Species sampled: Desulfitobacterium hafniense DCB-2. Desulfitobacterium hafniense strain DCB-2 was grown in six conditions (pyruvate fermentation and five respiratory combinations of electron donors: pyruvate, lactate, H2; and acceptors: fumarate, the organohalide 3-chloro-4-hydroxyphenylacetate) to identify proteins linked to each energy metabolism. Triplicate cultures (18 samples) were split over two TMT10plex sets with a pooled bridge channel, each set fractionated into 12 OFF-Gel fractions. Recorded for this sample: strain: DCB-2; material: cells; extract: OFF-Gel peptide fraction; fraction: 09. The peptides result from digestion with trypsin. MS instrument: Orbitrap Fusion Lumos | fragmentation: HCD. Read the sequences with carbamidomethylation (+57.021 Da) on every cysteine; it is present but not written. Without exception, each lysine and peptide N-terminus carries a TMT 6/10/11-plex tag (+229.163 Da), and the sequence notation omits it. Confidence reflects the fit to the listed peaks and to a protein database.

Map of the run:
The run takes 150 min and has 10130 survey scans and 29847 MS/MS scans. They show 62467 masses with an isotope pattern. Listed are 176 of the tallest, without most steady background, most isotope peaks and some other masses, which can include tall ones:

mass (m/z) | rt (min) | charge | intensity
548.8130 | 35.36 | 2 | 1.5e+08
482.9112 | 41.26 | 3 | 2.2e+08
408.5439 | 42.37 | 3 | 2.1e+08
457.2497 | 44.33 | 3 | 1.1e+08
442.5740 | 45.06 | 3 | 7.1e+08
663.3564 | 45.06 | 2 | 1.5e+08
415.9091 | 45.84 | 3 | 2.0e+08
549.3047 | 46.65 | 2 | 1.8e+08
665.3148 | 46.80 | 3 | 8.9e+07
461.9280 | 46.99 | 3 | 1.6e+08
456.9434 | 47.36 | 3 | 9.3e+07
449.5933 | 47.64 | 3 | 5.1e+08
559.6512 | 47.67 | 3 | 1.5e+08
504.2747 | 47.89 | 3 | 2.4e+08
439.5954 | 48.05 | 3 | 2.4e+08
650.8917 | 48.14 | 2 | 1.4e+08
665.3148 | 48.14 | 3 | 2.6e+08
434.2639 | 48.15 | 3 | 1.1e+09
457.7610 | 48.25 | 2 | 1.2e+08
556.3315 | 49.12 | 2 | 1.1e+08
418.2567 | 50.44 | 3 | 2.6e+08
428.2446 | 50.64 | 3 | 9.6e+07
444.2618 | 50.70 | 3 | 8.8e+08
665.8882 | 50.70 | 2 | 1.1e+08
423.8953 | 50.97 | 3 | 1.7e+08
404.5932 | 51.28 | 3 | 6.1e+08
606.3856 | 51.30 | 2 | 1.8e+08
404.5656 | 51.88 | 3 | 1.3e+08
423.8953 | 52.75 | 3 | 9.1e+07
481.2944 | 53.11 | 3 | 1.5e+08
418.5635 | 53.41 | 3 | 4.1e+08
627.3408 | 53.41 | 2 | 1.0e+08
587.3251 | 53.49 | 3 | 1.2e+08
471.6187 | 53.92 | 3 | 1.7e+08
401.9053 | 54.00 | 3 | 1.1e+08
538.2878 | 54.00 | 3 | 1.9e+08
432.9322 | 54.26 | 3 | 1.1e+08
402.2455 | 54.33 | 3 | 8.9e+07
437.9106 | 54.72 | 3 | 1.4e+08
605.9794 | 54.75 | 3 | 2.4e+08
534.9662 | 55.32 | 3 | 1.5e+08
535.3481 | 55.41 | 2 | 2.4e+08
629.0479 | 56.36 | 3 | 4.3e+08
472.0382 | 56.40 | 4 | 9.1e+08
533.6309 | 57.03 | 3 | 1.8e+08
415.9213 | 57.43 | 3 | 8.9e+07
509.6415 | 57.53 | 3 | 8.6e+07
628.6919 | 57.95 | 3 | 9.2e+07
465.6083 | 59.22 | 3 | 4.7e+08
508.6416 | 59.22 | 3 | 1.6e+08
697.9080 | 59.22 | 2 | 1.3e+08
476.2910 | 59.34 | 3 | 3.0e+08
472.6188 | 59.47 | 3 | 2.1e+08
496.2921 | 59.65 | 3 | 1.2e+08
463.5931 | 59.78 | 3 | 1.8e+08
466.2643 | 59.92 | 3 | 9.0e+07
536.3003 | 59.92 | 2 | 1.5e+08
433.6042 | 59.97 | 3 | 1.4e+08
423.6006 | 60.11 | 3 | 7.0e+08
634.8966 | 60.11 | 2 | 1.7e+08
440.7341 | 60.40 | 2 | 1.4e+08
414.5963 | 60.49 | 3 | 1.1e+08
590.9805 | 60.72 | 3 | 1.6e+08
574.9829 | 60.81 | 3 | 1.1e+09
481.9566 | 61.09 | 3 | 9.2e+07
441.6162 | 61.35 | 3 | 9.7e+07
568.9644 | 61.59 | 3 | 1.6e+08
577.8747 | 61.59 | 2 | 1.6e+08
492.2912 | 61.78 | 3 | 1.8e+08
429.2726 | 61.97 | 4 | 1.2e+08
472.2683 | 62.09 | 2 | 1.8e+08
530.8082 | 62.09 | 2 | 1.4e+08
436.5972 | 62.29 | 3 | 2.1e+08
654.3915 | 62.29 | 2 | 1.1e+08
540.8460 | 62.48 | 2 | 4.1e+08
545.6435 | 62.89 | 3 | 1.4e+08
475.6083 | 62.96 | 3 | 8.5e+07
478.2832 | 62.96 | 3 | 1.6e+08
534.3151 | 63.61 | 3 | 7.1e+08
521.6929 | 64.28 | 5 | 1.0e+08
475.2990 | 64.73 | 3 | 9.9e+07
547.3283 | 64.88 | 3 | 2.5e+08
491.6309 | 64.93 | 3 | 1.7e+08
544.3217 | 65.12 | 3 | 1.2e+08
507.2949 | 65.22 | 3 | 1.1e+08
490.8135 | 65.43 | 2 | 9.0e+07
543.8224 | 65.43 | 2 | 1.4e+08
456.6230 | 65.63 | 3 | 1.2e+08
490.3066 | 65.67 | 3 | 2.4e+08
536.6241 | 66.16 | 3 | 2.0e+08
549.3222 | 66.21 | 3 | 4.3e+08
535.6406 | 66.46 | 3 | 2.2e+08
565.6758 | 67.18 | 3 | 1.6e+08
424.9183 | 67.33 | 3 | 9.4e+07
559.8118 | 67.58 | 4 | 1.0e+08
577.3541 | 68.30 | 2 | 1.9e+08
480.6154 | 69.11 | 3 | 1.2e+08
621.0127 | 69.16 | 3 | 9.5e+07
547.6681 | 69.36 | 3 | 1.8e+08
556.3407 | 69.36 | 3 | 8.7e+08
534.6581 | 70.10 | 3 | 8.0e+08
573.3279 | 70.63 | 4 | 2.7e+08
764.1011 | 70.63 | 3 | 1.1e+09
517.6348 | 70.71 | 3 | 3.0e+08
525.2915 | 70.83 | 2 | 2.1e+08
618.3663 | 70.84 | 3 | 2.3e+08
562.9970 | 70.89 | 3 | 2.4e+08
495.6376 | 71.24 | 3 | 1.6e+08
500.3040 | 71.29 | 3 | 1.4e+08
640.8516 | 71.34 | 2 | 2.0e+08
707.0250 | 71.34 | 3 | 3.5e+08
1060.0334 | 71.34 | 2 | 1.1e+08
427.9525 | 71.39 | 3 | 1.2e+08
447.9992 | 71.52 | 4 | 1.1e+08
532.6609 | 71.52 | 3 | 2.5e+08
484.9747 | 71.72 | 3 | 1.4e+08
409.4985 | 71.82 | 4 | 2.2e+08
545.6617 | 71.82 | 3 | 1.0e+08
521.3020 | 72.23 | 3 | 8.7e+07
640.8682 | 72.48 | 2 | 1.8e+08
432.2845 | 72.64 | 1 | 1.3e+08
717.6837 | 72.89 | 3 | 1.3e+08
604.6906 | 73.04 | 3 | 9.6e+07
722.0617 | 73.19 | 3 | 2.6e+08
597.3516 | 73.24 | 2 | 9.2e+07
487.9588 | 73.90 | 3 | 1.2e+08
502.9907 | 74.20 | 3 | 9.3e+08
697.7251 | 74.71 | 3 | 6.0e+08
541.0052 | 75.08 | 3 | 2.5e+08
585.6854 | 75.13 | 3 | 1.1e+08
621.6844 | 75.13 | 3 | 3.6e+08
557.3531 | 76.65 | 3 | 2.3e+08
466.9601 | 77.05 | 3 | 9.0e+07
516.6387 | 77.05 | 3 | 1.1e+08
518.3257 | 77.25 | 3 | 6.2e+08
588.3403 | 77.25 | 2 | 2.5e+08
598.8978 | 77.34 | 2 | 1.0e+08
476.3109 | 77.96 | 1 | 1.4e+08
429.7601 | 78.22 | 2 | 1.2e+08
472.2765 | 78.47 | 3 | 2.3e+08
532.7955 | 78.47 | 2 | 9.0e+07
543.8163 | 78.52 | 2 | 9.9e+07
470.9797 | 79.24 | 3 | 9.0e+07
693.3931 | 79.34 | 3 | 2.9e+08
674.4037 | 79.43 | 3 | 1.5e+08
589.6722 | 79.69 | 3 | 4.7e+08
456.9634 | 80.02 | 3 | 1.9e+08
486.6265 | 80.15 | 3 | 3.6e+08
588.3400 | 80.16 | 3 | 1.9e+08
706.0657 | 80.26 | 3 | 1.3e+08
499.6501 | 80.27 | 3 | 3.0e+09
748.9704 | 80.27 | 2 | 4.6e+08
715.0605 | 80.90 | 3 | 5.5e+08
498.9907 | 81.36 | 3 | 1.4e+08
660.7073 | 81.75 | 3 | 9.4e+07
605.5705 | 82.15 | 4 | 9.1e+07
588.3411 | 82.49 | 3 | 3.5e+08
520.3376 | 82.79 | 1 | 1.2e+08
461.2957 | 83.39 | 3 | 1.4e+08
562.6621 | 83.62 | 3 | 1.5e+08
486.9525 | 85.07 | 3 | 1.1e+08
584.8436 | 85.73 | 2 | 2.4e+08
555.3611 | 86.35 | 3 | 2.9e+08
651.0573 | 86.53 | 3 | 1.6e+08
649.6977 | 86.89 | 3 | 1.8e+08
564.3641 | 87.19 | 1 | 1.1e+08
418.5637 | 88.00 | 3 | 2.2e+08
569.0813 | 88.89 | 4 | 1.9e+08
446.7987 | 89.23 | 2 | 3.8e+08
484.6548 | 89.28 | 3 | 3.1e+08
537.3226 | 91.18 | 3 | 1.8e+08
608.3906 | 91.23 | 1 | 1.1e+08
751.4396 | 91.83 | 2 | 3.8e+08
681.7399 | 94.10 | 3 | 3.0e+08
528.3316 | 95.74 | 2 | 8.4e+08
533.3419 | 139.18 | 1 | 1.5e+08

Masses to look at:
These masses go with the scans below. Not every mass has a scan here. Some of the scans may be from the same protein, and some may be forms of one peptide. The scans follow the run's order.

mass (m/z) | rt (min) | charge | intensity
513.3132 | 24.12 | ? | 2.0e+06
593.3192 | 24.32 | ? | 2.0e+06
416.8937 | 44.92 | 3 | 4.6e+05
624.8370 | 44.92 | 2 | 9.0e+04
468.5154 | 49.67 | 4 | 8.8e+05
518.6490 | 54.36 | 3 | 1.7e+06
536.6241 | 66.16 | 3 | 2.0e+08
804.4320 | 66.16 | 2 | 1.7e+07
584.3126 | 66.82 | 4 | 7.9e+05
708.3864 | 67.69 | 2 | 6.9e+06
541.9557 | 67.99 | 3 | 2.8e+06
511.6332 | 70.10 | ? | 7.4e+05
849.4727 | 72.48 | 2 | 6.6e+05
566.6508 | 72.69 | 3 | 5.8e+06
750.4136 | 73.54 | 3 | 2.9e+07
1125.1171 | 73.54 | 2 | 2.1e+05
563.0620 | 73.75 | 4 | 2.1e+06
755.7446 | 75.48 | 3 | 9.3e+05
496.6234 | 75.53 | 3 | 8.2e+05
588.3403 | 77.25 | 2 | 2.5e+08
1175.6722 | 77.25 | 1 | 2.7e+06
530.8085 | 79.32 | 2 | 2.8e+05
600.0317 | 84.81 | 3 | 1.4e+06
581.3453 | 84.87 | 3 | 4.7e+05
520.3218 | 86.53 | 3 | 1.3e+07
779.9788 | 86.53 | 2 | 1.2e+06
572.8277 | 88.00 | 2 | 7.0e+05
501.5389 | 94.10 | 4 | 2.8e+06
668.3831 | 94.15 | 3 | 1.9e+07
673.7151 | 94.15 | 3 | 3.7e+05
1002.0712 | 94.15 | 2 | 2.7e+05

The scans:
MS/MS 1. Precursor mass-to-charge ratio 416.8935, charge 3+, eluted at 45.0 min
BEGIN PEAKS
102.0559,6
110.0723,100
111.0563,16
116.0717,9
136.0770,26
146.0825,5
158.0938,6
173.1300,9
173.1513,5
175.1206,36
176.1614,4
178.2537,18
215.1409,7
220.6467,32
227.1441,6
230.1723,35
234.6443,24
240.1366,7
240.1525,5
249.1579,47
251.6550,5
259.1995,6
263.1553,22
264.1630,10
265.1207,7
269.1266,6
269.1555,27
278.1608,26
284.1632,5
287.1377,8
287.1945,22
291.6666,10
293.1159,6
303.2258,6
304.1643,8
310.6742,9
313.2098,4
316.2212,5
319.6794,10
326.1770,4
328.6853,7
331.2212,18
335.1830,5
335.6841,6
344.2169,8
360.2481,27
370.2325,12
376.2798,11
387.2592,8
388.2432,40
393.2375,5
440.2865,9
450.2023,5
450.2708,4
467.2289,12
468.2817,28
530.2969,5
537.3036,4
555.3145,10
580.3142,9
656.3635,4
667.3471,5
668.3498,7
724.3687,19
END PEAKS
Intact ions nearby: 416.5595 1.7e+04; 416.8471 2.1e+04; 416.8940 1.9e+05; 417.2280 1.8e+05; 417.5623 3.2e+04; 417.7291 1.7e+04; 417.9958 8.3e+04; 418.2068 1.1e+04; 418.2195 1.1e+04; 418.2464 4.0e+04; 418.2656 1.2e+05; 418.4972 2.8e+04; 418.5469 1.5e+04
Putative peptide: GTHGSLYER [0.99]
Marked peaks:
mz,ion
110.0723,imm H
388.2432,b2
175.1206,y1
230.1723,cleaved tag
360.2481,a2
136.0770,imm Y
287.1945,b1
263.1553,b3++
724.3687,y6
467.2289,y3
370.2325,b2-H2O
291.6666,b4++
580.3142,y4
304.1643,y2
287.1377,y2-NH3
265.1207,internal YE-CO
293.1159,internal YE
259.1995,a1
102.0559,imm E
158.0938,y1-NH3
667.3471,y5
450.2023,y3-NH3
335.1830,b5++
326.1770,b5-H2O++

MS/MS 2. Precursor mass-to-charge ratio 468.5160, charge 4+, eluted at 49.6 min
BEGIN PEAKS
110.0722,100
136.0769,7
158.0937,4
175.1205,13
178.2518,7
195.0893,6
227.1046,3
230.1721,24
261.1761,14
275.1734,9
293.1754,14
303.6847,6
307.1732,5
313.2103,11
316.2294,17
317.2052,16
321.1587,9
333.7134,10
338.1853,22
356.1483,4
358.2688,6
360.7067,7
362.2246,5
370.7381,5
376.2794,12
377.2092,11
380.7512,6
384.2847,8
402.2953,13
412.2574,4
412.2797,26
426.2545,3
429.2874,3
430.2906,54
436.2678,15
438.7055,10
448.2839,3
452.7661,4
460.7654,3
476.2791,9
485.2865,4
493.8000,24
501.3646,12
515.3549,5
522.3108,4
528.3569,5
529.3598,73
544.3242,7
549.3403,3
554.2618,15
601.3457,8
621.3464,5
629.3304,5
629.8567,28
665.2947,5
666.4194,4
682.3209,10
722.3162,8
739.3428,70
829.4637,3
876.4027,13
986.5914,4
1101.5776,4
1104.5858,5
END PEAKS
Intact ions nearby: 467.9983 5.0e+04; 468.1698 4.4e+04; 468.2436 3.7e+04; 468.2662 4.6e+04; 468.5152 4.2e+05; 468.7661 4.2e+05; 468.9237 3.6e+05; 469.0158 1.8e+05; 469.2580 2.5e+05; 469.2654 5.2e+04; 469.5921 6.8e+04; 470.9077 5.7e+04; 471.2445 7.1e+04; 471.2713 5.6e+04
Putative peptide: M[Oxidation]VHGNTPEEVRK [0.99]
Marked peaks:
mz,ion
110.0722,imm H
629.8567,y9++
412.2797,b2-CH4SO
493.8000,y6++
230.1721,cleaved tag
316.2294,y3++
436.2678,y5-H2O++
376.2794,y1
377.2092,b1
476.2791,b2
601.3457,y8++
544.3242,y7++
380.7512,y4++
358.2688,y1-H2O
307.1732,b3++
621.3464,y9-NH3++
515.3549,y2-NH3
356.1483,internal PEE
986.5914,y6
485.2865,y6-NH3++
448.2839,a2
549.3403,b3-CH4SO

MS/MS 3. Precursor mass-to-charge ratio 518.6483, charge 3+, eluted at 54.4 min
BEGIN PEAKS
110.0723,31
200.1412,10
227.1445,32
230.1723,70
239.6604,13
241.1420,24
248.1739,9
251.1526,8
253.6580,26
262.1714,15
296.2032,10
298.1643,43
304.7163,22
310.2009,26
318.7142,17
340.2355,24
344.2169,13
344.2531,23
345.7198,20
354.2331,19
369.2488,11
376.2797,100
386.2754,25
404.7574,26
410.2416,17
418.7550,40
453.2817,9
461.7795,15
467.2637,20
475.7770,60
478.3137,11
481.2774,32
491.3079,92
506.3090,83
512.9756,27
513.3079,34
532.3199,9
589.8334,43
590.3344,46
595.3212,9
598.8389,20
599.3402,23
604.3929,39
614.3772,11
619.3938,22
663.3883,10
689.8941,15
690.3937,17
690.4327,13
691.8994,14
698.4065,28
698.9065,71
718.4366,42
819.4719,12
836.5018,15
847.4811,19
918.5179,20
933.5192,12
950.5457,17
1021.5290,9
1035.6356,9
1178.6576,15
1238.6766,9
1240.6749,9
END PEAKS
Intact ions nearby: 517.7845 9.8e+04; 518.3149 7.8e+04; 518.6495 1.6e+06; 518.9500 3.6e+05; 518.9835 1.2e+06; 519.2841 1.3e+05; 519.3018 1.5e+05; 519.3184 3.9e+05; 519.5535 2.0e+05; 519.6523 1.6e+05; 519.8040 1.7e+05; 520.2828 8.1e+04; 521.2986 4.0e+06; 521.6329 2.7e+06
Putative peptide: RHLAENLDK [0.99]
Marked peaks:
mz,ion
376.2797,y1
491.3079,y2
506.3090,b2-NH3
230.1723,cleaved tag
475.7770,b6++
590.3344,b8++ isotope
589.8334,b8++
718.4366,y4
418.7550,b5++
604.3929,y3
513.3079,prec-NH3+++ isotope
110.0723,imm H
512.9756,prec-NH3+++
310.2009,b3-NH3++
253.6580,b2-NH3++
386.2754,b1
619.3938,b3-NH3
345.7198,b4-NH3++
467.2637,b6-NH3++
918.5179,y6
847.4811,y5
354.2331,b4++
950.5457,b6
318.7142,b3++
410.2416,b5-NH3++
1178.6576,b8
262.1714,b2++
836.5018,b5
690.4327,b4-NH3
933.5192,b6-NH3
819.4719,b5-NH3
532.3199,b7++
251.1526,internal HL

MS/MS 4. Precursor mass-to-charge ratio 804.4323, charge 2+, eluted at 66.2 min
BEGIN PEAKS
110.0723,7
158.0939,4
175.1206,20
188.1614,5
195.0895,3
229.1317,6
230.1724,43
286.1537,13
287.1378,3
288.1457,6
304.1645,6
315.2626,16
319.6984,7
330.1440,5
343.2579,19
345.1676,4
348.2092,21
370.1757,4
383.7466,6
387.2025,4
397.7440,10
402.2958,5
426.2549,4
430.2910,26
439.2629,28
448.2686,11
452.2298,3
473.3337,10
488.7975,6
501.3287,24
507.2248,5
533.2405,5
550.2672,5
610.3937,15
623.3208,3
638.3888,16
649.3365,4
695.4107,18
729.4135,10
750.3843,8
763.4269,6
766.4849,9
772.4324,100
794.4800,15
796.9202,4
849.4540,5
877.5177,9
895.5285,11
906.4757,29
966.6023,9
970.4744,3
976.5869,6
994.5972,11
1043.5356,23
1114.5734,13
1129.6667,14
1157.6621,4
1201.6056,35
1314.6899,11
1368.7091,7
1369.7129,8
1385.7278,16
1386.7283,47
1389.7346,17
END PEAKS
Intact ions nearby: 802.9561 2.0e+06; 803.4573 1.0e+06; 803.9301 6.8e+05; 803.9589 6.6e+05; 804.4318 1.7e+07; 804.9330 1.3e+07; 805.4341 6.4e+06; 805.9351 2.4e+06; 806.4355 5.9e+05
Putative peptide: LSAHGVTVYM[Oxidation]ER [0.99]
Marked peaks:
mz,ion
772.4324,prec-CH4SO++
230.1724,cleaved tag
1201.6056,y11-CH4SO
906.4757,y8-CH4SO
439.2629,b7-H2O++
430.2910,b2
501.3287,b3
1043.5356,y9-CH4SO
175.1206,y1
343.2579,b1
695.4107,b5
315.2626,a1
638.3888,b4
794.4800,b6
610.3937,a4
1129.6667,a9
1114.5734,y10-CH4SO
286.1537,y2-H2O
895.5285,b7
448.2686,b7++
994.5972,b8
473.3337,a3
397.7440,b6++
877.5177,b7-H2O
966.6023,a8
766.4849,a6
750.3843,y6-CH4SO
110.0723,imm H
304.1645,y2
976.5869,b8-H2O
488.7975,b8-H2O++
550.2672,y4-CH4SO
402.2958,a2
849.4540,y7-CH4SO
649.3365,y5-CH4SO
1157.6621,b9
158.0939,y1-NH3
387.2025,y3-CH4SO
287.1378,y2-NH3
970.4744,y8

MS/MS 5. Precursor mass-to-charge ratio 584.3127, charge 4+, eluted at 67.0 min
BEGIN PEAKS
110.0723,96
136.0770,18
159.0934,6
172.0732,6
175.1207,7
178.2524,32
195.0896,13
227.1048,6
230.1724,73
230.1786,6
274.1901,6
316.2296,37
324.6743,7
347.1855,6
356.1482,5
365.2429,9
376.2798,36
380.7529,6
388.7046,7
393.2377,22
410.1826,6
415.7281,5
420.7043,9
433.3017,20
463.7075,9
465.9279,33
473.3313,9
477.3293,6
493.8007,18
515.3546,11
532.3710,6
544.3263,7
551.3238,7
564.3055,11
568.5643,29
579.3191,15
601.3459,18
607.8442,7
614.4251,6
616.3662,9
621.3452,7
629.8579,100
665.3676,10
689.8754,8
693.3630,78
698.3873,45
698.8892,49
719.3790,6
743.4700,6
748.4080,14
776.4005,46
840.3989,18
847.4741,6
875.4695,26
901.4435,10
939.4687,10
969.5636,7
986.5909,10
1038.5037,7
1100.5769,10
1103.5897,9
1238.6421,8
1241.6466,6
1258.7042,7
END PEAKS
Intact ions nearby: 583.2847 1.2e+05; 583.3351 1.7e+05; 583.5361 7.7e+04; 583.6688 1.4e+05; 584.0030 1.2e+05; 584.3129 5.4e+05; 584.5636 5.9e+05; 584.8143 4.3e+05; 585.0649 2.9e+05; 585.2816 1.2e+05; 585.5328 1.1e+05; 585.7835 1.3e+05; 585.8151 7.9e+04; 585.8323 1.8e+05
Against scan 2, the neutral mass is about 463.19 Da heavier. Recurring here: that scan's y1, y3++, y4++, y6, y6++, y7++, y8++ and y9++. Shifted by that mass: scan 2's b1 to 840.3989 (b4 here), b2 to 939.4687 (b5 here).
Putative peptide: YWNM[Oxidation]VHGNTPEEVRK [0.99]
Marked peaks:
mz,ion
629.8579,y9++
110.0723,imm H
693.3630,b3
230.1724,cleaved tag
698.8892,y10++ isotope
776.4005,b4-CH4SO
698.3873,y10++
316.2296,y3++
376.2798,y1
465.9279,y10+++
875.4695,b5-CH4SO
393.2377,b1
840.3989,b4
601.3459,y8++
493.8007,y6++
136.0770,imm Y
579.3191,b2
195.0896,internal HG
515.3546,y2-NH3
939.4687,b5
986.5909,y6
665.3676,a3
365.2429,a1
689.8754,y10-NH3++
969.5636,y6-NH3
544.3263,y7++
1258.7042,y9
551.3238,a2
621.3452,y9-NH3++
614.4251,y3-NH3
410.1826,internal HGNT
159.0934,imm W
743.4700,y4-NH3
172.0732,internal GN
227.1048,internal PE
380.7529,y4++
356.1482,internal PEE

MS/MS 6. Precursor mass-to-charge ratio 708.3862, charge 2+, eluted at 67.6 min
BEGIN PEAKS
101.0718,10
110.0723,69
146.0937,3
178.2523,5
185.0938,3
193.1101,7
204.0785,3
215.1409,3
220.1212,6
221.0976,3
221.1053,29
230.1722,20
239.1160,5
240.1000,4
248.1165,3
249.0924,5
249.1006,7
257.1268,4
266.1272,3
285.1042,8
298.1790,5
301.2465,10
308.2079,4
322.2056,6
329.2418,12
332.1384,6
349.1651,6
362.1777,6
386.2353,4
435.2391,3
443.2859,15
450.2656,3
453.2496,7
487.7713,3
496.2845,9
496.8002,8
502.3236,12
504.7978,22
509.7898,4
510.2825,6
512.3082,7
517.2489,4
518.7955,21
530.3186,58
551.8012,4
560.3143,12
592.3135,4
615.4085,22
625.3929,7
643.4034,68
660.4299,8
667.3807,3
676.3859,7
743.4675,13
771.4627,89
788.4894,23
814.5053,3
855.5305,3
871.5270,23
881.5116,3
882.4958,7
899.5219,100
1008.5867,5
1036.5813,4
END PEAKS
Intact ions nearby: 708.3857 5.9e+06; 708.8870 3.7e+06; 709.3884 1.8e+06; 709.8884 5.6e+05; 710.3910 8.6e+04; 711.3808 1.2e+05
Putative peptide: VNSIQQHM[Oxidation]TL [0.99]
Marked peaks:
mz,ion
899.5219,b6
771.4627,b5
110.0723,imm H
643.4034,b4
530.3186,b3
871.5270,a6
615.4085,a4
518.7955,b7++
230.1722,cleaved tag
443.2859,b2
743.4675,a5
329.2418,b1
502.3236,a3
301.2465,a1
101.0718,imm Q
285.1042,internal HM[Oxidation]
453.2496,y4-CH4SO
676.3859,prec-CH4SO++
882.4958,b6-NH3
512.3082,b3-H2O
625.3929,b4-H2O
362.1777,y3-H2O
510.2825,b7-NH3++
1008.5867,a7
249.0924,internal M[Oxidation]T
257.1268,internal QQ
592.3135,b8++
517.2489,y4
1036.5813,b7
509.7898,b7-H2O++
266.1272,internal QH
215.1409,y2-H2O
221.0976,internal M[Oxidation]T-CO
881.5116,b6-H2O

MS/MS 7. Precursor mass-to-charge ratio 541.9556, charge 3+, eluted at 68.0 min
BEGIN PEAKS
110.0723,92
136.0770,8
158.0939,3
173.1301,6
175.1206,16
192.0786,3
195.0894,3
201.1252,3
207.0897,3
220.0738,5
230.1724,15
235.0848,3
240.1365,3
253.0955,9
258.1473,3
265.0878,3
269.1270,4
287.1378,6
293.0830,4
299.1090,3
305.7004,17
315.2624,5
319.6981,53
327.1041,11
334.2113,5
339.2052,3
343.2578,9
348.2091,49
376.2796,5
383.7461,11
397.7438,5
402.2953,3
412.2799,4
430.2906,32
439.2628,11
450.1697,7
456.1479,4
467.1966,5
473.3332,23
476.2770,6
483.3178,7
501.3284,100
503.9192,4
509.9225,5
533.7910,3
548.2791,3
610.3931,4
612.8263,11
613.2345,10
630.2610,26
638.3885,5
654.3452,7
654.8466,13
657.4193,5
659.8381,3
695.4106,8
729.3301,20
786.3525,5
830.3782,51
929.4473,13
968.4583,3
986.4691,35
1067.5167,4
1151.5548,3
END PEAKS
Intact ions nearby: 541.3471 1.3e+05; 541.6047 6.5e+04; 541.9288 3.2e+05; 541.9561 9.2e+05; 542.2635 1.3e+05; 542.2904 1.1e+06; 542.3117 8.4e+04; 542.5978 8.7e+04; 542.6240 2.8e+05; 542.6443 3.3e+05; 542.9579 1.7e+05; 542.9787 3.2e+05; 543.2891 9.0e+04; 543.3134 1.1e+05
Relative to scan 4, this peptide measures about 15.99 Da heavier. Recurring here: that scan's b1, b2, b3, b4, b5, b6++ and y1. Shifted by that mass: that scan's y8 to 986.4691.
Putative peptide: LSAHGVTVYM[Dioxidation]ER [0.90]
Marked peaks:
mz,ion
501.3284,b3
110.0723,imm H
319.6981,b4++
830.3782,y6
348.2091,b5++
986.4691,y8
430.2906,b2
630.2610,y4
473.3332,a3
729.3301,y5
175.1206,y1
230.1724,cleaved tag
929.4473,y7
327.1041,internal YM[Dioxidation]
439.2628,b7-H2O++
613.2345,y4-NH3
343.2578,b1
136.0770,imm Y
695.4106,b5
450.1697,y3-NH3
483.3178,b3-H2O
173.1301,internal VT-CO
287.1378,y2-NH3
638.3885,b4
467.1966,y3
397.7438,b6++
315.2624,a1
412.2799,b2-H2O
293.0830,internal M[Dioxidation]E
456.1479,internal YM[Dioxidation]E
610.3931,a4
195.0894,internal HG
402.2953,a2
299.1090,internal YM[Dioxidation]-CO
339.2052,b5-H2O++
201.1252,internal VT
158.0939,y1-NH3
265.0878,internal M[Dioxidation]E-CO
968.4583,y8-H2O
240.1365,internal GVT-H2O
258.1473,internal GVT

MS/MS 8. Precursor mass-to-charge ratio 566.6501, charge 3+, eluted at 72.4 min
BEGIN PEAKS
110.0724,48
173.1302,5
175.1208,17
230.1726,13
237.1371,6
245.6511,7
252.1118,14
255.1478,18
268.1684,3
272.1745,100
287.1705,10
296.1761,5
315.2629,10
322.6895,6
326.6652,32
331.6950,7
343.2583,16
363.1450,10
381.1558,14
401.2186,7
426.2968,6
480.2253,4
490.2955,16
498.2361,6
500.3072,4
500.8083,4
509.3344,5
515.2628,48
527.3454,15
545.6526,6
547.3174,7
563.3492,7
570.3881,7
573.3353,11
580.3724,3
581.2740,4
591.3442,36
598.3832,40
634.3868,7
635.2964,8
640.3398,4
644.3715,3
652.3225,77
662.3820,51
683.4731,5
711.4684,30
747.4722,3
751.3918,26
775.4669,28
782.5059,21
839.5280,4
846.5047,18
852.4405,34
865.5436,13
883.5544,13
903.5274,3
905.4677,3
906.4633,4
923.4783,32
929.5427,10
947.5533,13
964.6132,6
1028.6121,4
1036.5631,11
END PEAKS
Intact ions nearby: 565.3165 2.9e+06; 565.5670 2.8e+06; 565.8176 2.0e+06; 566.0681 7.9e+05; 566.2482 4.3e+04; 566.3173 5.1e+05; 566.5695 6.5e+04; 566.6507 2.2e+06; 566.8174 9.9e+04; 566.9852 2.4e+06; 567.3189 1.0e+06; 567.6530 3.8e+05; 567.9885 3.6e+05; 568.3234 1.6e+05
Putative peptide: LM[Oxidation]TALATVHNEPR [0.99]
Marked peaks:
mz,ion
272.1745,y2
652.3225,y5
662.3820,b4
515.2628,y4
110.0724,imm H
598.3832,b4-CH4SO
591.3442,b3
852.4405,y7
923.4783,y8
326.6652,y5++
711.4684,b5-CH4SO
775.4669,b5
751.3918,y6
782.5059,b6-CH4SO
255.1478,y2-NH3
846.5047,b6
175.1208,y1
490.2955,b2
343.2583,b1
527.3454,b3-CH4SO
252.1118,internal HN
381.1558,internal HNE
883.5544,b7-CH4SO
947.5533,b7
230.1726,cleaved tag
573.3353,b3-H2O
1036.5631,y9
929.5427,b7-H2O
315.2629,a1
363.1450,internal HNE-H2O
635.2964,y5-NH3
634.3868,a4
401.2186,y3
563.3492,a3
426.2968,b2-CH4SO
498.2361,y4-NH3
237.1371,internal VH
1028.6121,b8-H2O
480.2253,internal VHNE
905.4677,y8-H2O
747.4722,a5
644.3715,b4-H2O

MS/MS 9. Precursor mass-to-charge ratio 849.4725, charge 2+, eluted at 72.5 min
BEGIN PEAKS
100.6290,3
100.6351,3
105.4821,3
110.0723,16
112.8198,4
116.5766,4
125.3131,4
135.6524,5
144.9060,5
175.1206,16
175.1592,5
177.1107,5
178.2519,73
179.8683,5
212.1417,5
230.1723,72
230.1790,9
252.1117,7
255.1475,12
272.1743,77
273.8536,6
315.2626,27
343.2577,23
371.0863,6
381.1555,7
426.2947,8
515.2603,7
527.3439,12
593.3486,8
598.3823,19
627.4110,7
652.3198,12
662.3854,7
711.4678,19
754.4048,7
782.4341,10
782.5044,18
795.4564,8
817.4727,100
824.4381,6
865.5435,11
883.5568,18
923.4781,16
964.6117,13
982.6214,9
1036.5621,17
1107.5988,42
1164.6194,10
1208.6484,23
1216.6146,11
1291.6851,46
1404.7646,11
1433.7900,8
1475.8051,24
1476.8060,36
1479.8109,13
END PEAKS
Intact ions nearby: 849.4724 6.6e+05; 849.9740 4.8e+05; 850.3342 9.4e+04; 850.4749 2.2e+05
Same neutral mass as scan 8, in a different charge state and at about the same time. The peaks in common include scan 8's b1, b4, y1, y2, y4, y5, y8 and y9.
Putative peptide: LM[Oxidation]TALATVHNEPR [0.99]
Marked peaks:
mz,ion
817.4727,prec-CH4SO++
272.1743,y2
230.1723,cleaved tag
1291.6851,y12-CH4SO
1107.5988,y10
315.2626,a1
1208.6484,y11
343.2577,b1
711.4678,b5-CH4SO
598.3823,b4-CH4SO
782.5044,b6-CH4SO
883.5568,b7-CH4SO
1036.5621,y9
923.4781,y8
110.0723,imm H
175.1206,y1
527.3439,b3-CH4SO
652.3198,y5
255.1475,y2-NH3
982.6214,b8-CH4SO
426.2947,b2-CH4SO
515.2603,y4
381.1555,internal HNE
662.3854,b4

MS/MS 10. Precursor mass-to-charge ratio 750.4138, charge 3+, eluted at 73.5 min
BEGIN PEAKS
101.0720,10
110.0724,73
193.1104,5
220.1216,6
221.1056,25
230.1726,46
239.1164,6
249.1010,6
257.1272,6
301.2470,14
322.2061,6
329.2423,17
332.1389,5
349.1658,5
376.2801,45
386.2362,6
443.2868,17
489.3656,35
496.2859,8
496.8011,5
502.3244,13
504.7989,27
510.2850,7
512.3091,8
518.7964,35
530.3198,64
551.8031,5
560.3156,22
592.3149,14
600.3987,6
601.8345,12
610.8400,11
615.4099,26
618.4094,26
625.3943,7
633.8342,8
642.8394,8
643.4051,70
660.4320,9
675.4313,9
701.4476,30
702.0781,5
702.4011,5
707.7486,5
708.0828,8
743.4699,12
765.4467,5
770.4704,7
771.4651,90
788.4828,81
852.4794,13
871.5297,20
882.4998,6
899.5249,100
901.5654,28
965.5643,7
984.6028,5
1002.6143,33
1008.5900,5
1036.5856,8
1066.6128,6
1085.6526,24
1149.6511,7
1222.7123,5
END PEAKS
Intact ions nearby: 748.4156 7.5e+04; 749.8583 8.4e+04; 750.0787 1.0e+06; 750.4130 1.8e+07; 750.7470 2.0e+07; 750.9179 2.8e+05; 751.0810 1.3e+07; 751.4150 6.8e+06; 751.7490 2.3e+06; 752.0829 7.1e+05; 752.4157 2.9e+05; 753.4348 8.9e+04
Relative to scan 6, the neutral mass is about 833.46 Da heavier. The peaks in common include that scan's b2, b3, b4, b5, b6, b7, b7++ and b8++.
Putative peptide: VNSIQQHM[Oxidation]TLSM[Oxidation]ELK [0.99]
Marked peaks:
mz,ion
899.5249,b6
771.4651,b5
788.4828,y5-CH4SO
110.0724,imm H
643.4051,b4
530.3198,b3
230.1726,cleaved tag
376.2801,y1
518.7964,b7++
489.3656,y2
1002.6143,y7-CH4SO
701.4476,y4-CH4SO
901.5654,y6-CH4SO
615.4099,a4
618.4094,y3
871.5297,a6
443.2868,b2
329.2423,b1
592.3149,b8++
301.2470,a1
852.4794,y5
502.3244,a3
743.4699,a5
101.0720,imm Q
1036.5856,b7
633.8342,b9-H2O++
642.8394,b9++
512.3091,b3-H2O
1149.6511,y8-CH4SO
965.5643,y6
625.3943,b4-H2O
510.2850,b7-NH3++
1066.6128,y7
257.1272,internal QQ
600.3987,y3-H2O
882.4998,b6-NH3
765.4467,y4
1008.5900,a7

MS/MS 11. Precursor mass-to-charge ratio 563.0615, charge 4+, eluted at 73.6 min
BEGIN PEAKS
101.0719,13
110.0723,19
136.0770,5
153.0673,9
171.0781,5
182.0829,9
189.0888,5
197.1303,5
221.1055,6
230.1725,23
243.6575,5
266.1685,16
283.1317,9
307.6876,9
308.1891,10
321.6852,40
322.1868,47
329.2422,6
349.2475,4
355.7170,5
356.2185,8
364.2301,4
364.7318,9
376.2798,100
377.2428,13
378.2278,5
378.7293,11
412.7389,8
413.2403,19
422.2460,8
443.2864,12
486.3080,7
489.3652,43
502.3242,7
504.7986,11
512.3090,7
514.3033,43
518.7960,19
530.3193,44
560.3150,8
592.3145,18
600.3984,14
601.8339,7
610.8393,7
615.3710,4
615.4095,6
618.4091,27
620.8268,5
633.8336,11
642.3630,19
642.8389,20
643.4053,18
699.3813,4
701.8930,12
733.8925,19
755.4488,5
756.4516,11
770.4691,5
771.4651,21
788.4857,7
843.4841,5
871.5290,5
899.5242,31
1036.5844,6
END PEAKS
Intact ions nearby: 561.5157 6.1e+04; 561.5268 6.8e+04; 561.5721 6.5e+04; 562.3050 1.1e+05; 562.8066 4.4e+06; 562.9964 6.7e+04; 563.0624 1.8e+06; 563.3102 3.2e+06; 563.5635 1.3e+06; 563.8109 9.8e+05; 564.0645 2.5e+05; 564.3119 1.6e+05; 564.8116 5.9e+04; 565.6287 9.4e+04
The same neutral mass as scan 10, at another charge and at about the same time. The peaks in common include that scan's b6, b7, b7++, b8++, b9++, y1, y2 and y3.
Putative peptide: VNSIQQHM[Oxidation]TLSM[Oxidation]ELK [0.99]
Marked peaks:
mz,ion
376.2798,y1
530.3193,b3
489.3652,y2
899.5242,b6
618.4091,y3
230.1725,cleaved tag
771.4651,b5
642.8389,b9++
110.0723,imm H
518.7960,b7++
733.8925,b11-H2O++
643.4053,b4
592.3145,b8++
600.3984,y3-H2O
101.0719,imm Q
443.2864,b2
633.8336,b9-H2O++
512.3090,b3-H2O
788.4857,y5-CH4SO
502.3242,a3
615.4095,a4
329.2422,b1
1036.5844,b7
871.5290,a6
699.3813,b10++

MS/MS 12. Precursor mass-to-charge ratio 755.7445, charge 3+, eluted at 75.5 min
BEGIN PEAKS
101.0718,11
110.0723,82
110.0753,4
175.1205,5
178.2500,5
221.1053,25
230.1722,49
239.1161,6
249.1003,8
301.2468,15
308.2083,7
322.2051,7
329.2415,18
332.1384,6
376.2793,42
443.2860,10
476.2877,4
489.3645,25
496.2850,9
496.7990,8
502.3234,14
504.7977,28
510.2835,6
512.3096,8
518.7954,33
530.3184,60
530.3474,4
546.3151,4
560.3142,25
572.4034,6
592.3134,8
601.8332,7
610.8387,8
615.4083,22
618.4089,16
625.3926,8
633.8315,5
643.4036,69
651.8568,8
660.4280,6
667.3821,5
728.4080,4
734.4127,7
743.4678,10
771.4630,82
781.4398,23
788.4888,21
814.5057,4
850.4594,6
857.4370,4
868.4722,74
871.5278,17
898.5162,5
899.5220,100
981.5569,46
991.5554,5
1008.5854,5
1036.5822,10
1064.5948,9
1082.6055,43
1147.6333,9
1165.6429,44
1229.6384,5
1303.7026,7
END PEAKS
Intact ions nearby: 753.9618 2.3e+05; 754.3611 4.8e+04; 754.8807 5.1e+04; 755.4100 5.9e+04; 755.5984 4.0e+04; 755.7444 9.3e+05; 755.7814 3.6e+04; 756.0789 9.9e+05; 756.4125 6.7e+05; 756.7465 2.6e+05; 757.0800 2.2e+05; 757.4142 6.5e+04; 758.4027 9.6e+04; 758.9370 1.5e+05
Relative to scan 10, this peptide measures about 15.99 Da heavier. Shared peaks include that scan's b5, b6, b7, b7++, b8++, y1, y2 and y3. Shifted by that mass: scan 10's y4 to 781.4398, y5 to 868.4722, y6 to 981.5569, y7 to 1082.6055.
Putative peptide: VNSIQQHM[Oxidation]TLSM[Dioxidation]ELK [0.90]
Marked peaks:
mz,ion
899.5220,b6
771.4630,b5
110.0723,imm H
868.4722,y5
643.4036,b4
530.3184,b3
230.1722,cleaved tag
981.5569,y6
1165.6429,y8-CH4SO
1082.6055,y7
376.2793,y1
518.7954,b7++
489.3645,y2
781.4398,y4
615.4083,a4
329.2415,b1
871.5278,a6
618.4089,y3
301.2468,a1
502.3234,a3
101.0718,imm Q
743.4678,a5
443.2860,b2
1036.5822,b7
1064.5948,y7-H2O
592.3134,b8++
625.3926,b4-H2O
512.3096,b3-H2O
734.4127,prec-CH4SO+++
850.4594,y5-H2O
510.2835,b7-NH3++
1229.6384,y8
1008.5854,a7
633.8315,b9-H2O++

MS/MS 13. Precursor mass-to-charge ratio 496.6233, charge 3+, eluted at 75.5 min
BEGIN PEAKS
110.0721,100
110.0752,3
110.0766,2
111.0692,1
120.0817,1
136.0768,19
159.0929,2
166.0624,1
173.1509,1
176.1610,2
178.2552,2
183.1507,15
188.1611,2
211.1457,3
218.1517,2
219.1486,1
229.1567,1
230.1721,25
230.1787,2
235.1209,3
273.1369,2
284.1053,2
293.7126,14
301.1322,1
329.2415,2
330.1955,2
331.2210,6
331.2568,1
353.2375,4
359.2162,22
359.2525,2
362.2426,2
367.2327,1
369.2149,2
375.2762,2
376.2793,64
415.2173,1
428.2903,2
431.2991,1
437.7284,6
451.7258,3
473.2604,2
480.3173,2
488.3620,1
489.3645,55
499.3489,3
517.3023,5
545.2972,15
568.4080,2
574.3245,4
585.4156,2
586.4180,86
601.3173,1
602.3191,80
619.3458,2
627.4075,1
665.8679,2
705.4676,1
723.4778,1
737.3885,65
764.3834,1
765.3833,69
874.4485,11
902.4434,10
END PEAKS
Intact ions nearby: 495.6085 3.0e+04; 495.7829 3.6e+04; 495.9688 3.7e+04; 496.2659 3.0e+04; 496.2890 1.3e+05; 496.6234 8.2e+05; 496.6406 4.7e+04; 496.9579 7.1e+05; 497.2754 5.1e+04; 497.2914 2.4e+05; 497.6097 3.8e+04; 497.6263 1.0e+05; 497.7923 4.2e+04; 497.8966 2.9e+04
Putative peptide: EWGYHPLK [0.99]
Marked peaks:
mz,ion
110.0721,imm H
586.4180,y3
602.3191,b3
765.3833,b4
737.3885,a4
376.2793,y1
489.3645,y2
230.1721,cleaved tag
359.2162,b1
136.0768,imm Y
183.1507,internal PL-CO
545.2972,b2
293.7126,y3++
874.4485,a5
902.4434,b5
331.2210,a1
517.3023,a2
574.3245,a3
451.7258,b5++
235.1209,internal HP
211.1457,internal PL
568.4080,y3-H2O
359.2525,y1-NH3
362.2426,y4++
159.0929,imm W
273.1369,internal YH-CO
705.4676,y4-H2O
723.4778,y4
301.1322,internal YH

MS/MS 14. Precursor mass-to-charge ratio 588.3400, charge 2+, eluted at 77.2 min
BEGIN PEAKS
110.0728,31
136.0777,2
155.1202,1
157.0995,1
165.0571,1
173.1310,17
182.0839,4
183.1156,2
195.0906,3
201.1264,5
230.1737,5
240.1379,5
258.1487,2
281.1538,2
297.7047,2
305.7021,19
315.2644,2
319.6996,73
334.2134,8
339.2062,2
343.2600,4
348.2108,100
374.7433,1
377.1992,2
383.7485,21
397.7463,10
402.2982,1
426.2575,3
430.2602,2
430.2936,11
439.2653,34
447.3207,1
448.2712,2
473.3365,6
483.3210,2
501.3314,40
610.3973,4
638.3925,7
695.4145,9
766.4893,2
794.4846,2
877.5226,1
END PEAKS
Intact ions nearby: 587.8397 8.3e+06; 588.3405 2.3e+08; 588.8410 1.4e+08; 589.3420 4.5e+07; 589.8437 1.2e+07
Compared with scan 4, this peptide measures about 432.18 Da lighter. Recurring here: scan 4's b1, b2, b3, b4, b5, b6, b6++ and b7++.
Putative peptide: LSAHGVTVY [0.99]
Marked peaks:
mz,ion
348.2108,b5++
319.6996,b4++
501.3314,b3
439.2653,b7-H2O++
110.0728,imm H
173.1310,internal VT-CO
430.2936,b2
397.7463,b6++
695.4145,b5
638.3925,b4
473.3365,a3
201.1264,internal VT
240.1379,internal GVT-H2O
230.1737,cleaved tag
343.2600,b1
610.3973,a4
182.0839,y1
195.0906,internal HG
258.1487,internal GVT
483.3210,b3-H2O
448.2712,b7++
339.2062,b5-H2O++
766.4893,a6
315.2644,a1
281.1538,y2
136.0777,imm Y
794.4846,b6
183.1156,internal VT-H2O
157.0995,internal GV
402.2982,a2
877.5226,b7-H2O

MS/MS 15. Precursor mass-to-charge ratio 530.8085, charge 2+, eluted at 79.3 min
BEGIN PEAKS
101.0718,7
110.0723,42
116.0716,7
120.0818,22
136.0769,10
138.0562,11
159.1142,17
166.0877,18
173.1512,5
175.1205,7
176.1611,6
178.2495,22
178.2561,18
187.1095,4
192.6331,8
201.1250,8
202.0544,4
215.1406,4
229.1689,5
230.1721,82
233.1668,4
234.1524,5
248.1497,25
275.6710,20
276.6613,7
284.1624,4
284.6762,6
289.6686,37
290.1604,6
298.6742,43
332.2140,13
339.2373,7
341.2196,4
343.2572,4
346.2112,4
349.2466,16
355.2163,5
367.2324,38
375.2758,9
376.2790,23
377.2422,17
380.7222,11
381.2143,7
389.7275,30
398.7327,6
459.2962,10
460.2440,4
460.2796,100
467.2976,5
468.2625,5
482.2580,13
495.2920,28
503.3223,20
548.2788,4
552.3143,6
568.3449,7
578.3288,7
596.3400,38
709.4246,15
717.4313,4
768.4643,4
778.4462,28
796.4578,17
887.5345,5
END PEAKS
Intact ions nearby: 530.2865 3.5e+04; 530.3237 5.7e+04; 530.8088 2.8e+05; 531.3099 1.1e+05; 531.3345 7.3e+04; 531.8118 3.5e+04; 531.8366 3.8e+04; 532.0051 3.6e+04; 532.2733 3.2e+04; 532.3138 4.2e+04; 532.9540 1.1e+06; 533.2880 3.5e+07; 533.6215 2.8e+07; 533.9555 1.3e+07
Putative peptide: HQTLSVF [0.98]
Marked peaks:
mz,ion
230.1721,cleaved tag
110.0723,imm H
596.3400,b3
367.2324,b1
389.7275,b5-H2O++
778.4462,b5-H2O
495.2920,b2
120.0818,imm F
166.0877,y1
796.4578,b5
709.4246,b4
578.3288,b3-H2O
339.2373,a1
101.0718,imm Q
568.3449,a3
398.7327,b5++
467.2976,a2
355.2163,b4++
346.2112,b4-H2O++
768.4643,a5

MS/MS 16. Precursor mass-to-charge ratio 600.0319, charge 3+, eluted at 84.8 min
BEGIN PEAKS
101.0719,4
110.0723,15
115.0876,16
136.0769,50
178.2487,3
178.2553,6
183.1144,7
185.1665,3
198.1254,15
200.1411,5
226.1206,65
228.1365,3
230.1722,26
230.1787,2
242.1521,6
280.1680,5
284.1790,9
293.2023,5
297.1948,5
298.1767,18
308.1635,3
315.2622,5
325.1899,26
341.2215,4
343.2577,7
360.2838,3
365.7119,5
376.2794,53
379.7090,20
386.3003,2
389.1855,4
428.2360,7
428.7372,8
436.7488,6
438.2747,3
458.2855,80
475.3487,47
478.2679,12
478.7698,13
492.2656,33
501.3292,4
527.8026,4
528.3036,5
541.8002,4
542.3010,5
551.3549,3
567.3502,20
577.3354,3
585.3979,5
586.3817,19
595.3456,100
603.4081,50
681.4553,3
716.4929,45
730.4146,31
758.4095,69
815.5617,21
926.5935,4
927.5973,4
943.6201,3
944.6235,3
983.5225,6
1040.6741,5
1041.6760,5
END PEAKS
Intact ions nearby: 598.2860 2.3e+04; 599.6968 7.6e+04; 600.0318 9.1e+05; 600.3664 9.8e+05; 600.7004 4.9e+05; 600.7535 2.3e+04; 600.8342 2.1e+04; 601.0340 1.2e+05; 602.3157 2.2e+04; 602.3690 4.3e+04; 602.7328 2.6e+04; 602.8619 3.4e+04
Putative peptide: LDHYPQVIQVK [0.99]
Marked peaks:
mz,ion
595.3456,b3
458.2855,b2
758.4095,b4
226.1206,internal PQ
376.2794,y1
603.4081,y3
136.0769,imm Y
475.3487,y2
716.4929,y4
492.2656,b6++
730.4146,a4
325.1899,internal PQV
230.1722,cleaved tag
815.5617,y5
567.3502,a3
379.7090,b4++
586.3817,y3-NH3
298.1767,b3++
198.1254,internal PQ-CO
110.0723,imm H
343.2577,b1
428.2360,b5++
983.5225,b6
242.1521,internal IQ
1041.6760,y7 isotope
542.3010,b7++ isotope
585.3979,y3-H2O
1040.6741,y7
200.1411,internal QV-CO
315.2622,a1
541.8002,b7++
927.5973,y6-NH3 isotope
341.2215,internal QVI
926.5935,y6-NH3
101.0719,imm Q
389.1855,internal YPQ
577.3354,b3-H2O
228.1365,internal QV
438.2747,internal PQVI
943.6201,y6

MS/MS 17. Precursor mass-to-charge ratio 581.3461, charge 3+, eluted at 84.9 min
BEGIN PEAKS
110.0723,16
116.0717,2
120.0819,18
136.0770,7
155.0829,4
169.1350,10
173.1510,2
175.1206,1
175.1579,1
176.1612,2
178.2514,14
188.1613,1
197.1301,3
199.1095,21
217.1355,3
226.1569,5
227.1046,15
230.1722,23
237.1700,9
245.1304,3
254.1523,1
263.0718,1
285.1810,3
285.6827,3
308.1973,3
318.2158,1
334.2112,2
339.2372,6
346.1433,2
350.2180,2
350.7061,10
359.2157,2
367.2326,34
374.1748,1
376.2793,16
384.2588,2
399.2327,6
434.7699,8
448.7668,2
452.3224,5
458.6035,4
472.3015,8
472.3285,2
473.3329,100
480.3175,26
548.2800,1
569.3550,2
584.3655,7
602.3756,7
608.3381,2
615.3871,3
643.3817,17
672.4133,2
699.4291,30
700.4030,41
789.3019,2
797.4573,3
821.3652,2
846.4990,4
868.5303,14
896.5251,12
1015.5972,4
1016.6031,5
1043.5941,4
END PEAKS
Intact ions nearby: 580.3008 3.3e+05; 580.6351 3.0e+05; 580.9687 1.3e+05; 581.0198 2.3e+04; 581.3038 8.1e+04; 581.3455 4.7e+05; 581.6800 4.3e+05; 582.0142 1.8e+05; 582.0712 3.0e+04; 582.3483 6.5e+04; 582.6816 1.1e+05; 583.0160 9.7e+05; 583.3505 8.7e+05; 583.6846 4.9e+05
Putative peptide: HLYGPVFPEPK [0.99]
Marked peaks:
mz,ion
473.3329,y2
700.4030,b4
367.2326,b1
699.4291,y4
480.3175,b2
230.1722,cleaved tag
199.1095,internal PE-CO
120.0819,imm F
643.3817,b3
376.2793,y1
110.0723,imm H
227.1046,internal PE
868.5303,a6
896.5251,b6
169.1350,internal PV-CO
350.7061,b4++
237.1700,y2++
602.3756,y3
136.0770,imm Y
584.3655,y3-H2O
339.2372,a1
399.2327,b5++
452.3224,a2
1043.5941,b7
846.4990,y5
1015.5972,a7
155.0829,internal GP
615.3871,a3
217.1355,internal FP-CO
797.4573,b5
197.1301,internal PV
245.1304,internal FP
672.4133,a4
448.7668,b6++
350.2180,y4++
374.1748,internal FPE
254.1523,internal GPV

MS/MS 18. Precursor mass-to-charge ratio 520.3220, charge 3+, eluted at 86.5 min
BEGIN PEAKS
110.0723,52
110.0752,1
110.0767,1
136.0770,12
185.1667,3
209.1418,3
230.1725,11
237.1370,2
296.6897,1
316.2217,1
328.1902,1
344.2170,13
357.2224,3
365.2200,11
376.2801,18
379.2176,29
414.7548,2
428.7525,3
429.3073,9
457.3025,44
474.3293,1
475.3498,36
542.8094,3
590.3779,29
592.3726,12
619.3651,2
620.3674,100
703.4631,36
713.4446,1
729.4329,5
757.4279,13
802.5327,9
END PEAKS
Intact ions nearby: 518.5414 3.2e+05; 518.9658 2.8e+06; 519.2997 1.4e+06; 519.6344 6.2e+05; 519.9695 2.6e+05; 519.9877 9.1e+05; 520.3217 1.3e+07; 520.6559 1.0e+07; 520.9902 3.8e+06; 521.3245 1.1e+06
Putative peptide: NLYHVLDVK [0.99]
Marked peaks:
mz,ion
620.3674,b3
110.0723,imm H
457.3025,b2
703.4631,y4
475.3498,y2
590.3779,y3
379.2176,b4++
376.2801,y1
344.2170,b1
757.4279,b4
136.0770,imm Y
592.3726,a3
230.1725,cleaved tag
429.3073,a2
802.5327,y5
729.4329,a4
428.7525,b5++
209.1418,internal HV-CO
542.8094,b7++
237.1370,internal HV
316.2217,a1
328.1902,internal VLD

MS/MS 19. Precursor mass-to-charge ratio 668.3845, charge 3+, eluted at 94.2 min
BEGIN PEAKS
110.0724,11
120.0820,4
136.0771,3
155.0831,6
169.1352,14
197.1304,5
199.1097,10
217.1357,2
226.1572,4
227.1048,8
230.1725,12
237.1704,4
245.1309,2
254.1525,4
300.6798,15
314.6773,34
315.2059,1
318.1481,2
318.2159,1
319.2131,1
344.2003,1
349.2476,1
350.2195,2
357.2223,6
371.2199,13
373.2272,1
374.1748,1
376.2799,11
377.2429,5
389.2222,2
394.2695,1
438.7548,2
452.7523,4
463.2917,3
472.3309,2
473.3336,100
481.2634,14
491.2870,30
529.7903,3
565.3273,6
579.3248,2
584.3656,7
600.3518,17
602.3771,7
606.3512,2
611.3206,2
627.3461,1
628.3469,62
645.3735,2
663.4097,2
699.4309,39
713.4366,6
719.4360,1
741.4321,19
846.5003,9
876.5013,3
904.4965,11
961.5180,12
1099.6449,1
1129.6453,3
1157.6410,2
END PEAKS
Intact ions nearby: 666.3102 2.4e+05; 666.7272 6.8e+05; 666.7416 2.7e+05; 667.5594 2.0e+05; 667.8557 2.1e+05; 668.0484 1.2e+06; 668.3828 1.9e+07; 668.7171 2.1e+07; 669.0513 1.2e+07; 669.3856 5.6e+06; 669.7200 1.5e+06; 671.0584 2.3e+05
Compared with scan 17, this peptide measures about 261.12 Da heavier. Shared peaks include that scan's y1, y2, y2++, y3, y4, y4++ and y5. Moved by the same mass, divided by the ion's charge: that scan's b1 to 628.3469 (b3 here), b2 to 741.4321 (b4 here), b3 to 904.4965 (b5 here), b4 to 961.5180 (b6 here), b4++ to 481.2634 (b6++ here).
Putative peptide: FNHLYGPVFPEPK [0.99]
Marked peaks:
mz,ion
473.3336,y2
628.3469,b3
699.4309,y4
314.6773,b3++
491.2870,b2
741.4321,b4
600.3518,a3
169.1352,internal PV-CO
481.2634,b6++
371.2199,b4++
230.1725,cleaved tag
961.5180,b6
376.2799,y1
110.0724,imm H
904.4965,b5
199.1097,internal PE-CO
846.5003,y5
227.1048,internal PE
584.3656,y3-H2O
602.3771,y3
155.0831,internal GP
713.4366,a4
197.1304,internal PV
377.2429,b1
452.7523,b5++
120.0820,imm F
237.1704,y2++
254.1525,internal GPV
876.5013,a5
1129.6453,a8
529.7903,b7++
136.0771,imm Y
463.2917,a2
245.1309,internal FP
1157.6410,b8
217.1357,internal FP-CO
350.2195,y4++
579.3248,b8++
318.1481,internal YGP
611.3206,b3-NH3
349.2476,a1
374.1748,internal FPE
344.2003,internal PVF
1099.6449,y8

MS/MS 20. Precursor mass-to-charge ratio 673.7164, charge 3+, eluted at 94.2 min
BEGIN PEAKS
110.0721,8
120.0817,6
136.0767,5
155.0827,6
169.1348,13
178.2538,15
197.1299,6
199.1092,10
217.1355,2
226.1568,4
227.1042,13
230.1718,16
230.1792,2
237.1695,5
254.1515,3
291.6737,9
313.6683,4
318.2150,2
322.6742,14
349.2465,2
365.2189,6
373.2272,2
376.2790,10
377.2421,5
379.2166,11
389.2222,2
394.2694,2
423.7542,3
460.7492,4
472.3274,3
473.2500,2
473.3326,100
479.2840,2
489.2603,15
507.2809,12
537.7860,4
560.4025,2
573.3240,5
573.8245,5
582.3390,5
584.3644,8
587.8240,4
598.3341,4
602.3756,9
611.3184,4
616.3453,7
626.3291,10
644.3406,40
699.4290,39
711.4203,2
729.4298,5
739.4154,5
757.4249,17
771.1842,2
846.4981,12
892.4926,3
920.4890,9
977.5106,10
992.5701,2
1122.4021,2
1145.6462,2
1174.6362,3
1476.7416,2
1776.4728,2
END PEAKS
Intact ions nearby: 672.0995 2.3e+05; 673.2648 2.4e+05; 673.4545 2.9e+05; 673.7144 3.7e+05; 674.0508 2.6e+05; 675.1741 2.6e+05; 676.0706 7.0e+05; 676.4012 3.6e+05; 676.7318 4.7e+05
Putative peptide: unidentified

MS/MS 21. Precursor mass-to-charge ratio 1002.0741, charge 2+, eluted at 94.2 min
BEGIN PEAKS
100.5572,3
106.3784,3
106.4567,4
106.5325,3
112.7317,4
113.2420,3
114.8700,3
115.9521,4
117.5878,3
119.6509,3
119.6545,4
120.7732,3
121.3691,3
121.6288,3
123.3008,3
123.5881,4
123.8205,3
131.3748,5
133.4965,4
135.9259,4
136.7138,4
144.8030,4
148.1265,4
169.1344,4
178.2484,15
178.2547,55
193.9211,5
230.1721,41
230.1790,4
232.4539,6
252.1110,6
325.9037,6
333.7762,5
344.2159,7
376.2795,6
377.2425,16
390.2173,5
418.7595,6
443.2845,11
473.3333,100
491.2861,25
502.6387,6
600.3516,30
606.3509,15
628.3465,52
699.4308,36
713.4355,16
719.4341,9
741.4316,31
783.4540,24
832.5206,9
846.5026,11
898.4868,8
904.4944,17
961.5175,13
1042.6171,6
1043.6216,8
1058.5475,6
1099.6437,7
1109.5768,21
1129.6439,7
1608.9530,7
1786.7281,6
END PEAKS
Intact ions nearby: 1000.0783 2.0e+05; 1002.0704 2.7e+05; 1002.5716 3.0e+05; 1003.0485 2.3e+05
The same neutral mass as scan 19, in a different charge state and at about the same time. The peaks in common include that scan's b4, b5, b6, y1, y2, y4, y5 and y8.
Putative peptide: FNHLYGPVFPEPK [0.99]
Marked peaks:
mz,ion
473.3333,y2
628.3465,b3
230.1721,cleaved tag
699.4308,y4
741.4316,b4
600.3516,a3
491.2861,b2
904.4944,b5
713.4355,a4
377.2425,b1
961.5175,b6
846.5026,y5
1099.6437,y8
376.2795,y1
252.1110,internal NH
1042.6171,y7

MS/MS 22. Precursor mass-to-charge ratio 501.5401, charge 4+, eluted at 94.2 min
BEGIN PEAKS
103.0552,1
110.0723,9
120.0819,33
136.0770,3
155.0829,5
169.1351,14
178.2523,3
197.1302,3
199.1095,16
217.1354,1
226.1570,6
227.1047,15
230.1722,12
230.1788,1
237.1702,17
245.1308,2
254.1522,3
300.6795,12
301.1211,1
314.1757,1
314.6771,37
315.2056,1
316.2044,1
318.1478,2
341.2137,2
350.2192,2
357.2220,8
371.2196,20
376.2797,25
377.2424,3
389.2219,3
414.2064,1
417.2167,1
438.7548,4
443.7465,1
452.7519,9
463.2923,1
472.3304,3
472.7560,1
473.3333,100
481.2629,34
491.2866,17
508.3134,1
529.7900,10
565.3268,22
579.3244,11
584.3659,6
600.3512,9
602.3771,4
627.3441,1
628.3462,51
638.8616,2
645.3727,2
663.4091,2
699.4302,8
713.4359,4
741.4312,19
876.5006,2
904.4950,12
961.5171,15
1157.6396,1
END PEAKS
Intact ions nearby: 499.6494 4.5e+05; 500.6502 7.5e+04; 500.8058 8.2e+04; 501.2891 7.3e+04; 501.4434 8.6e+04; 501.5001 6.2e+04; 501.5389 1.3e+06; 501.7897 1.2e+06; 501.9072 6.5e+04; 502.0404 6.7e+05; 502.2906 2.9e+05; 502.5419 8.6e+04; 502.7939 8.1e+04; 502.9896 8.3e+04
The same neutral mass as scan 19, at another charge and at about the same time. Shared peaks include that scan's b8, b8++, y1, y2, y2++, y3, y4 and y4++.
Putative peptide: FNHLYGPVFPEPK [0.99]
Marked peaks:
mz,ion
473.3333,y2
628.3462,b3
314.6771,b3++
481.2629,b6++
120.0819,imm F
376.2797,y1
371.2196,b4++
741.4312,b4
237.1702,y2++
491.2866,b2
199.1095,internal PE-CO
961.5171,b6
227.1047,internal PE
169.1351,internal PV-CO
230.1722,cleaved tag
904.4950,b5
579.3244,b8++
529.7900,b7++
452.7519,b5++
110.0723,imm H
600.3512,a3
699.4302,y4
584.3659,y3-H2O
155.0829,internal GP
713.4359,a4
602.3771,y3
136.0770,imm Y
254.1522,internal GPV
377.2424,b1
197.1302,internal PV
318.1478,internal YGP
341.2137,y4-H2O++
876.5006,a5
245.1308,internal FP
350.2192,y4++
1157.6396,b8
417.2167,internal YGPV
463.2923,a2
217.1354,internal FP-CO
443.7465,b5-H2O++

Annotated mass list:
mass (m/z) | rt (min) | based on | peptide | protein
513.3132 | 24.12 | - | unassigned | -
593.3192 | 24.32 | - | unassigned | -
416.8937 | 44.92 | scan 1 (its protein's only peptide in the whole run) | GTHGSLYER | ABC transporter related (B8FZ98) (rests on one peptide)
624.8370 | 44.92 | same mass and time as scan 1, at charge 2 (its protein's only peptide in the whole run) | GTHGSLYER | ABC transporter related (B8FZ98) (rests on one peptide)
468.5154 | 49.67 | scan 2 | M[Oxidation]VHGNTPEEVRK | NADPH-dependent FMN reductase (B8FVA6)
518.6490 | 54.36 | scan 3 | RHLAENLDK | Tryptophan--tRNA ligase (B8FPL2)
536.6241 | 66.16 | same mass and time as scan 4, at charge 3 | LSAHGVTVYM[Oxidation]ER | LUD domain-containing protein (B8G046)
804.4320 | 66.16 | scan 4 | LSAHGVTVYM[Oxidation]ER | LUD domain-containing protein (B8G046)
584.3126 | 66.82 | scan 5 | YWNM[Oxidation]VHGNTPEEVRK | NADPH-dependent FMN reductase (B8FVA6)
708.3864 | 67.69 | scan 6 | VNSIQQHM[Oxidation]TL | Peptidoglycan-binding LysM (B8FSU3)
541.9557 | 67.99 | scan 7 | LSAHGVTVYM[Dioxidation]ER | LUD domain-containing protein (B8G046)
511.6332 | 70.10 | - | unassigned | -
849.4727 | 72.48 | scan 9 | LM[Oxidation]TALATVHNEPR | LUD domain-containing protein (B8G046)
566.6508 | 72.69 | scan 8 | LM[Oxidation]TALATVHNEPR | LUD domain-containing protein (B8G046)
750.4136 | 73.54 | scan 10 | VNSIQQHM[Oxidation]TLSM[Oxidation]ELK | Peptidoglycan-binding LysM (B8FSU3)
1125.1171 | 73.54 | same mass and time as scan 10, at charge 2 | VNSIQQHM[Oxidation]TLSM[Oxidation]ELK | Peptidoglycan-binding LysM (B8FSU3)
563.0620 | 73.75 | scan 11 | VNSIQQHM[Oxidation]TLSM[Oxidation]ELK | Peptidoglycan-binding LysM (B8FSU3)
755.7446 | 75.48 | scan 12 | VNSIQQHM[Oxidation]TLSM[Dioxidation]ELK | Peptidoglycan-binding LysM (B8FSU3)
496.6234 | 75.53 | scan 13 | EWGYHPLK | Polynucleotide adenylyltransferase region (B8FTI8)
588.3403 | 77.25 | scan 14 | LSAHGVTVY | LUD domain-containing protein (B8G046)
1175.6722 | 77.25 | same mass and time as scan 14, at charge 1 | LSAHGVTVY | LUD domain-containing protein (B8G046)
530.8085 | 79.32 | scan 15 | HQTLSVF | Polynucleotide adenylyltransferase region (B8FTI8)
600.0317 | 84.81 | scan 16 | LDHYPQVIQVK | Polynucleotide adenylyltransferase region (B8FTI8)
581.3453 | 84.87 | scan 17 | HLYGPVFPEPK | Tryptophan--tRNA ligase (B8FPL2)
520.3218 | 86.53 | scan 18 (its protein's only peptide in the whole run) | NLYHVLDVK | NADPH-dependent FMN reductase (B8FXC2) (rests on one peptide)
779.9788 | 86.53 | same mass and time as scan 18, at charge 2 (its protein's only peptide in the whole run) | NLYHVLDVK | NADPH-dependent FMN reductase (B8FXC2) (rests on one peptide)
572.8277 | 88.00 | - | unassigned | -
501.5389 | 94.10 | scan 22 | FNHLYGPVFPEPK | Tryptophan--tRNA ligase (B8FPL2)
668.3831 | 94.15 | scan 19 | FNHLYGPVFPEPK | Tryptophan--tRNA ligase (B8FPL2)
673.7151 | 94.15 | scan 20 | unassigned | -
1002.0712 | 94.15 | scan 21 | FNHLYGPVFPEPK | Tryptophan--tRNA ligase (B8FPL2)

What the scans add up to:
- Scans 2 and 5: 2 peptides of NADPH-dependent FMN reductase (Dhaf_2588, B8FVA6). These scans cover residues 151-165 of its 210 residues.
- Scans 3, 17, 19, 21 and 22: 3 peptides of Tryptophan--tRNA ligase (Dhaf_3426, B8FPL2). These scans cover residues 168-180 and 271-279 of its 326 residues.
- Scans 4, 7, 8, 9 and 14: 3 peptides of LUD domain-containing protein (Dhaf_3084, B8G046). These scans cover residues 64-75 and 132-144 of its 191 residues.
- Scans 6, 10, 11 and 12: 2 peptides of Peptidoglycan-binding LysM (Dhaf_2273, B8FSU3). These scans cover residues 40-54 of its 546 residues.
- Scans 13, 15 and 16: 3 peptides of Polynucleotide adenylyltransferase region (Dhaf_2393, B8FTI8). These scans cover residues 54-61, 66-72 and 304-314 of its 529 residues.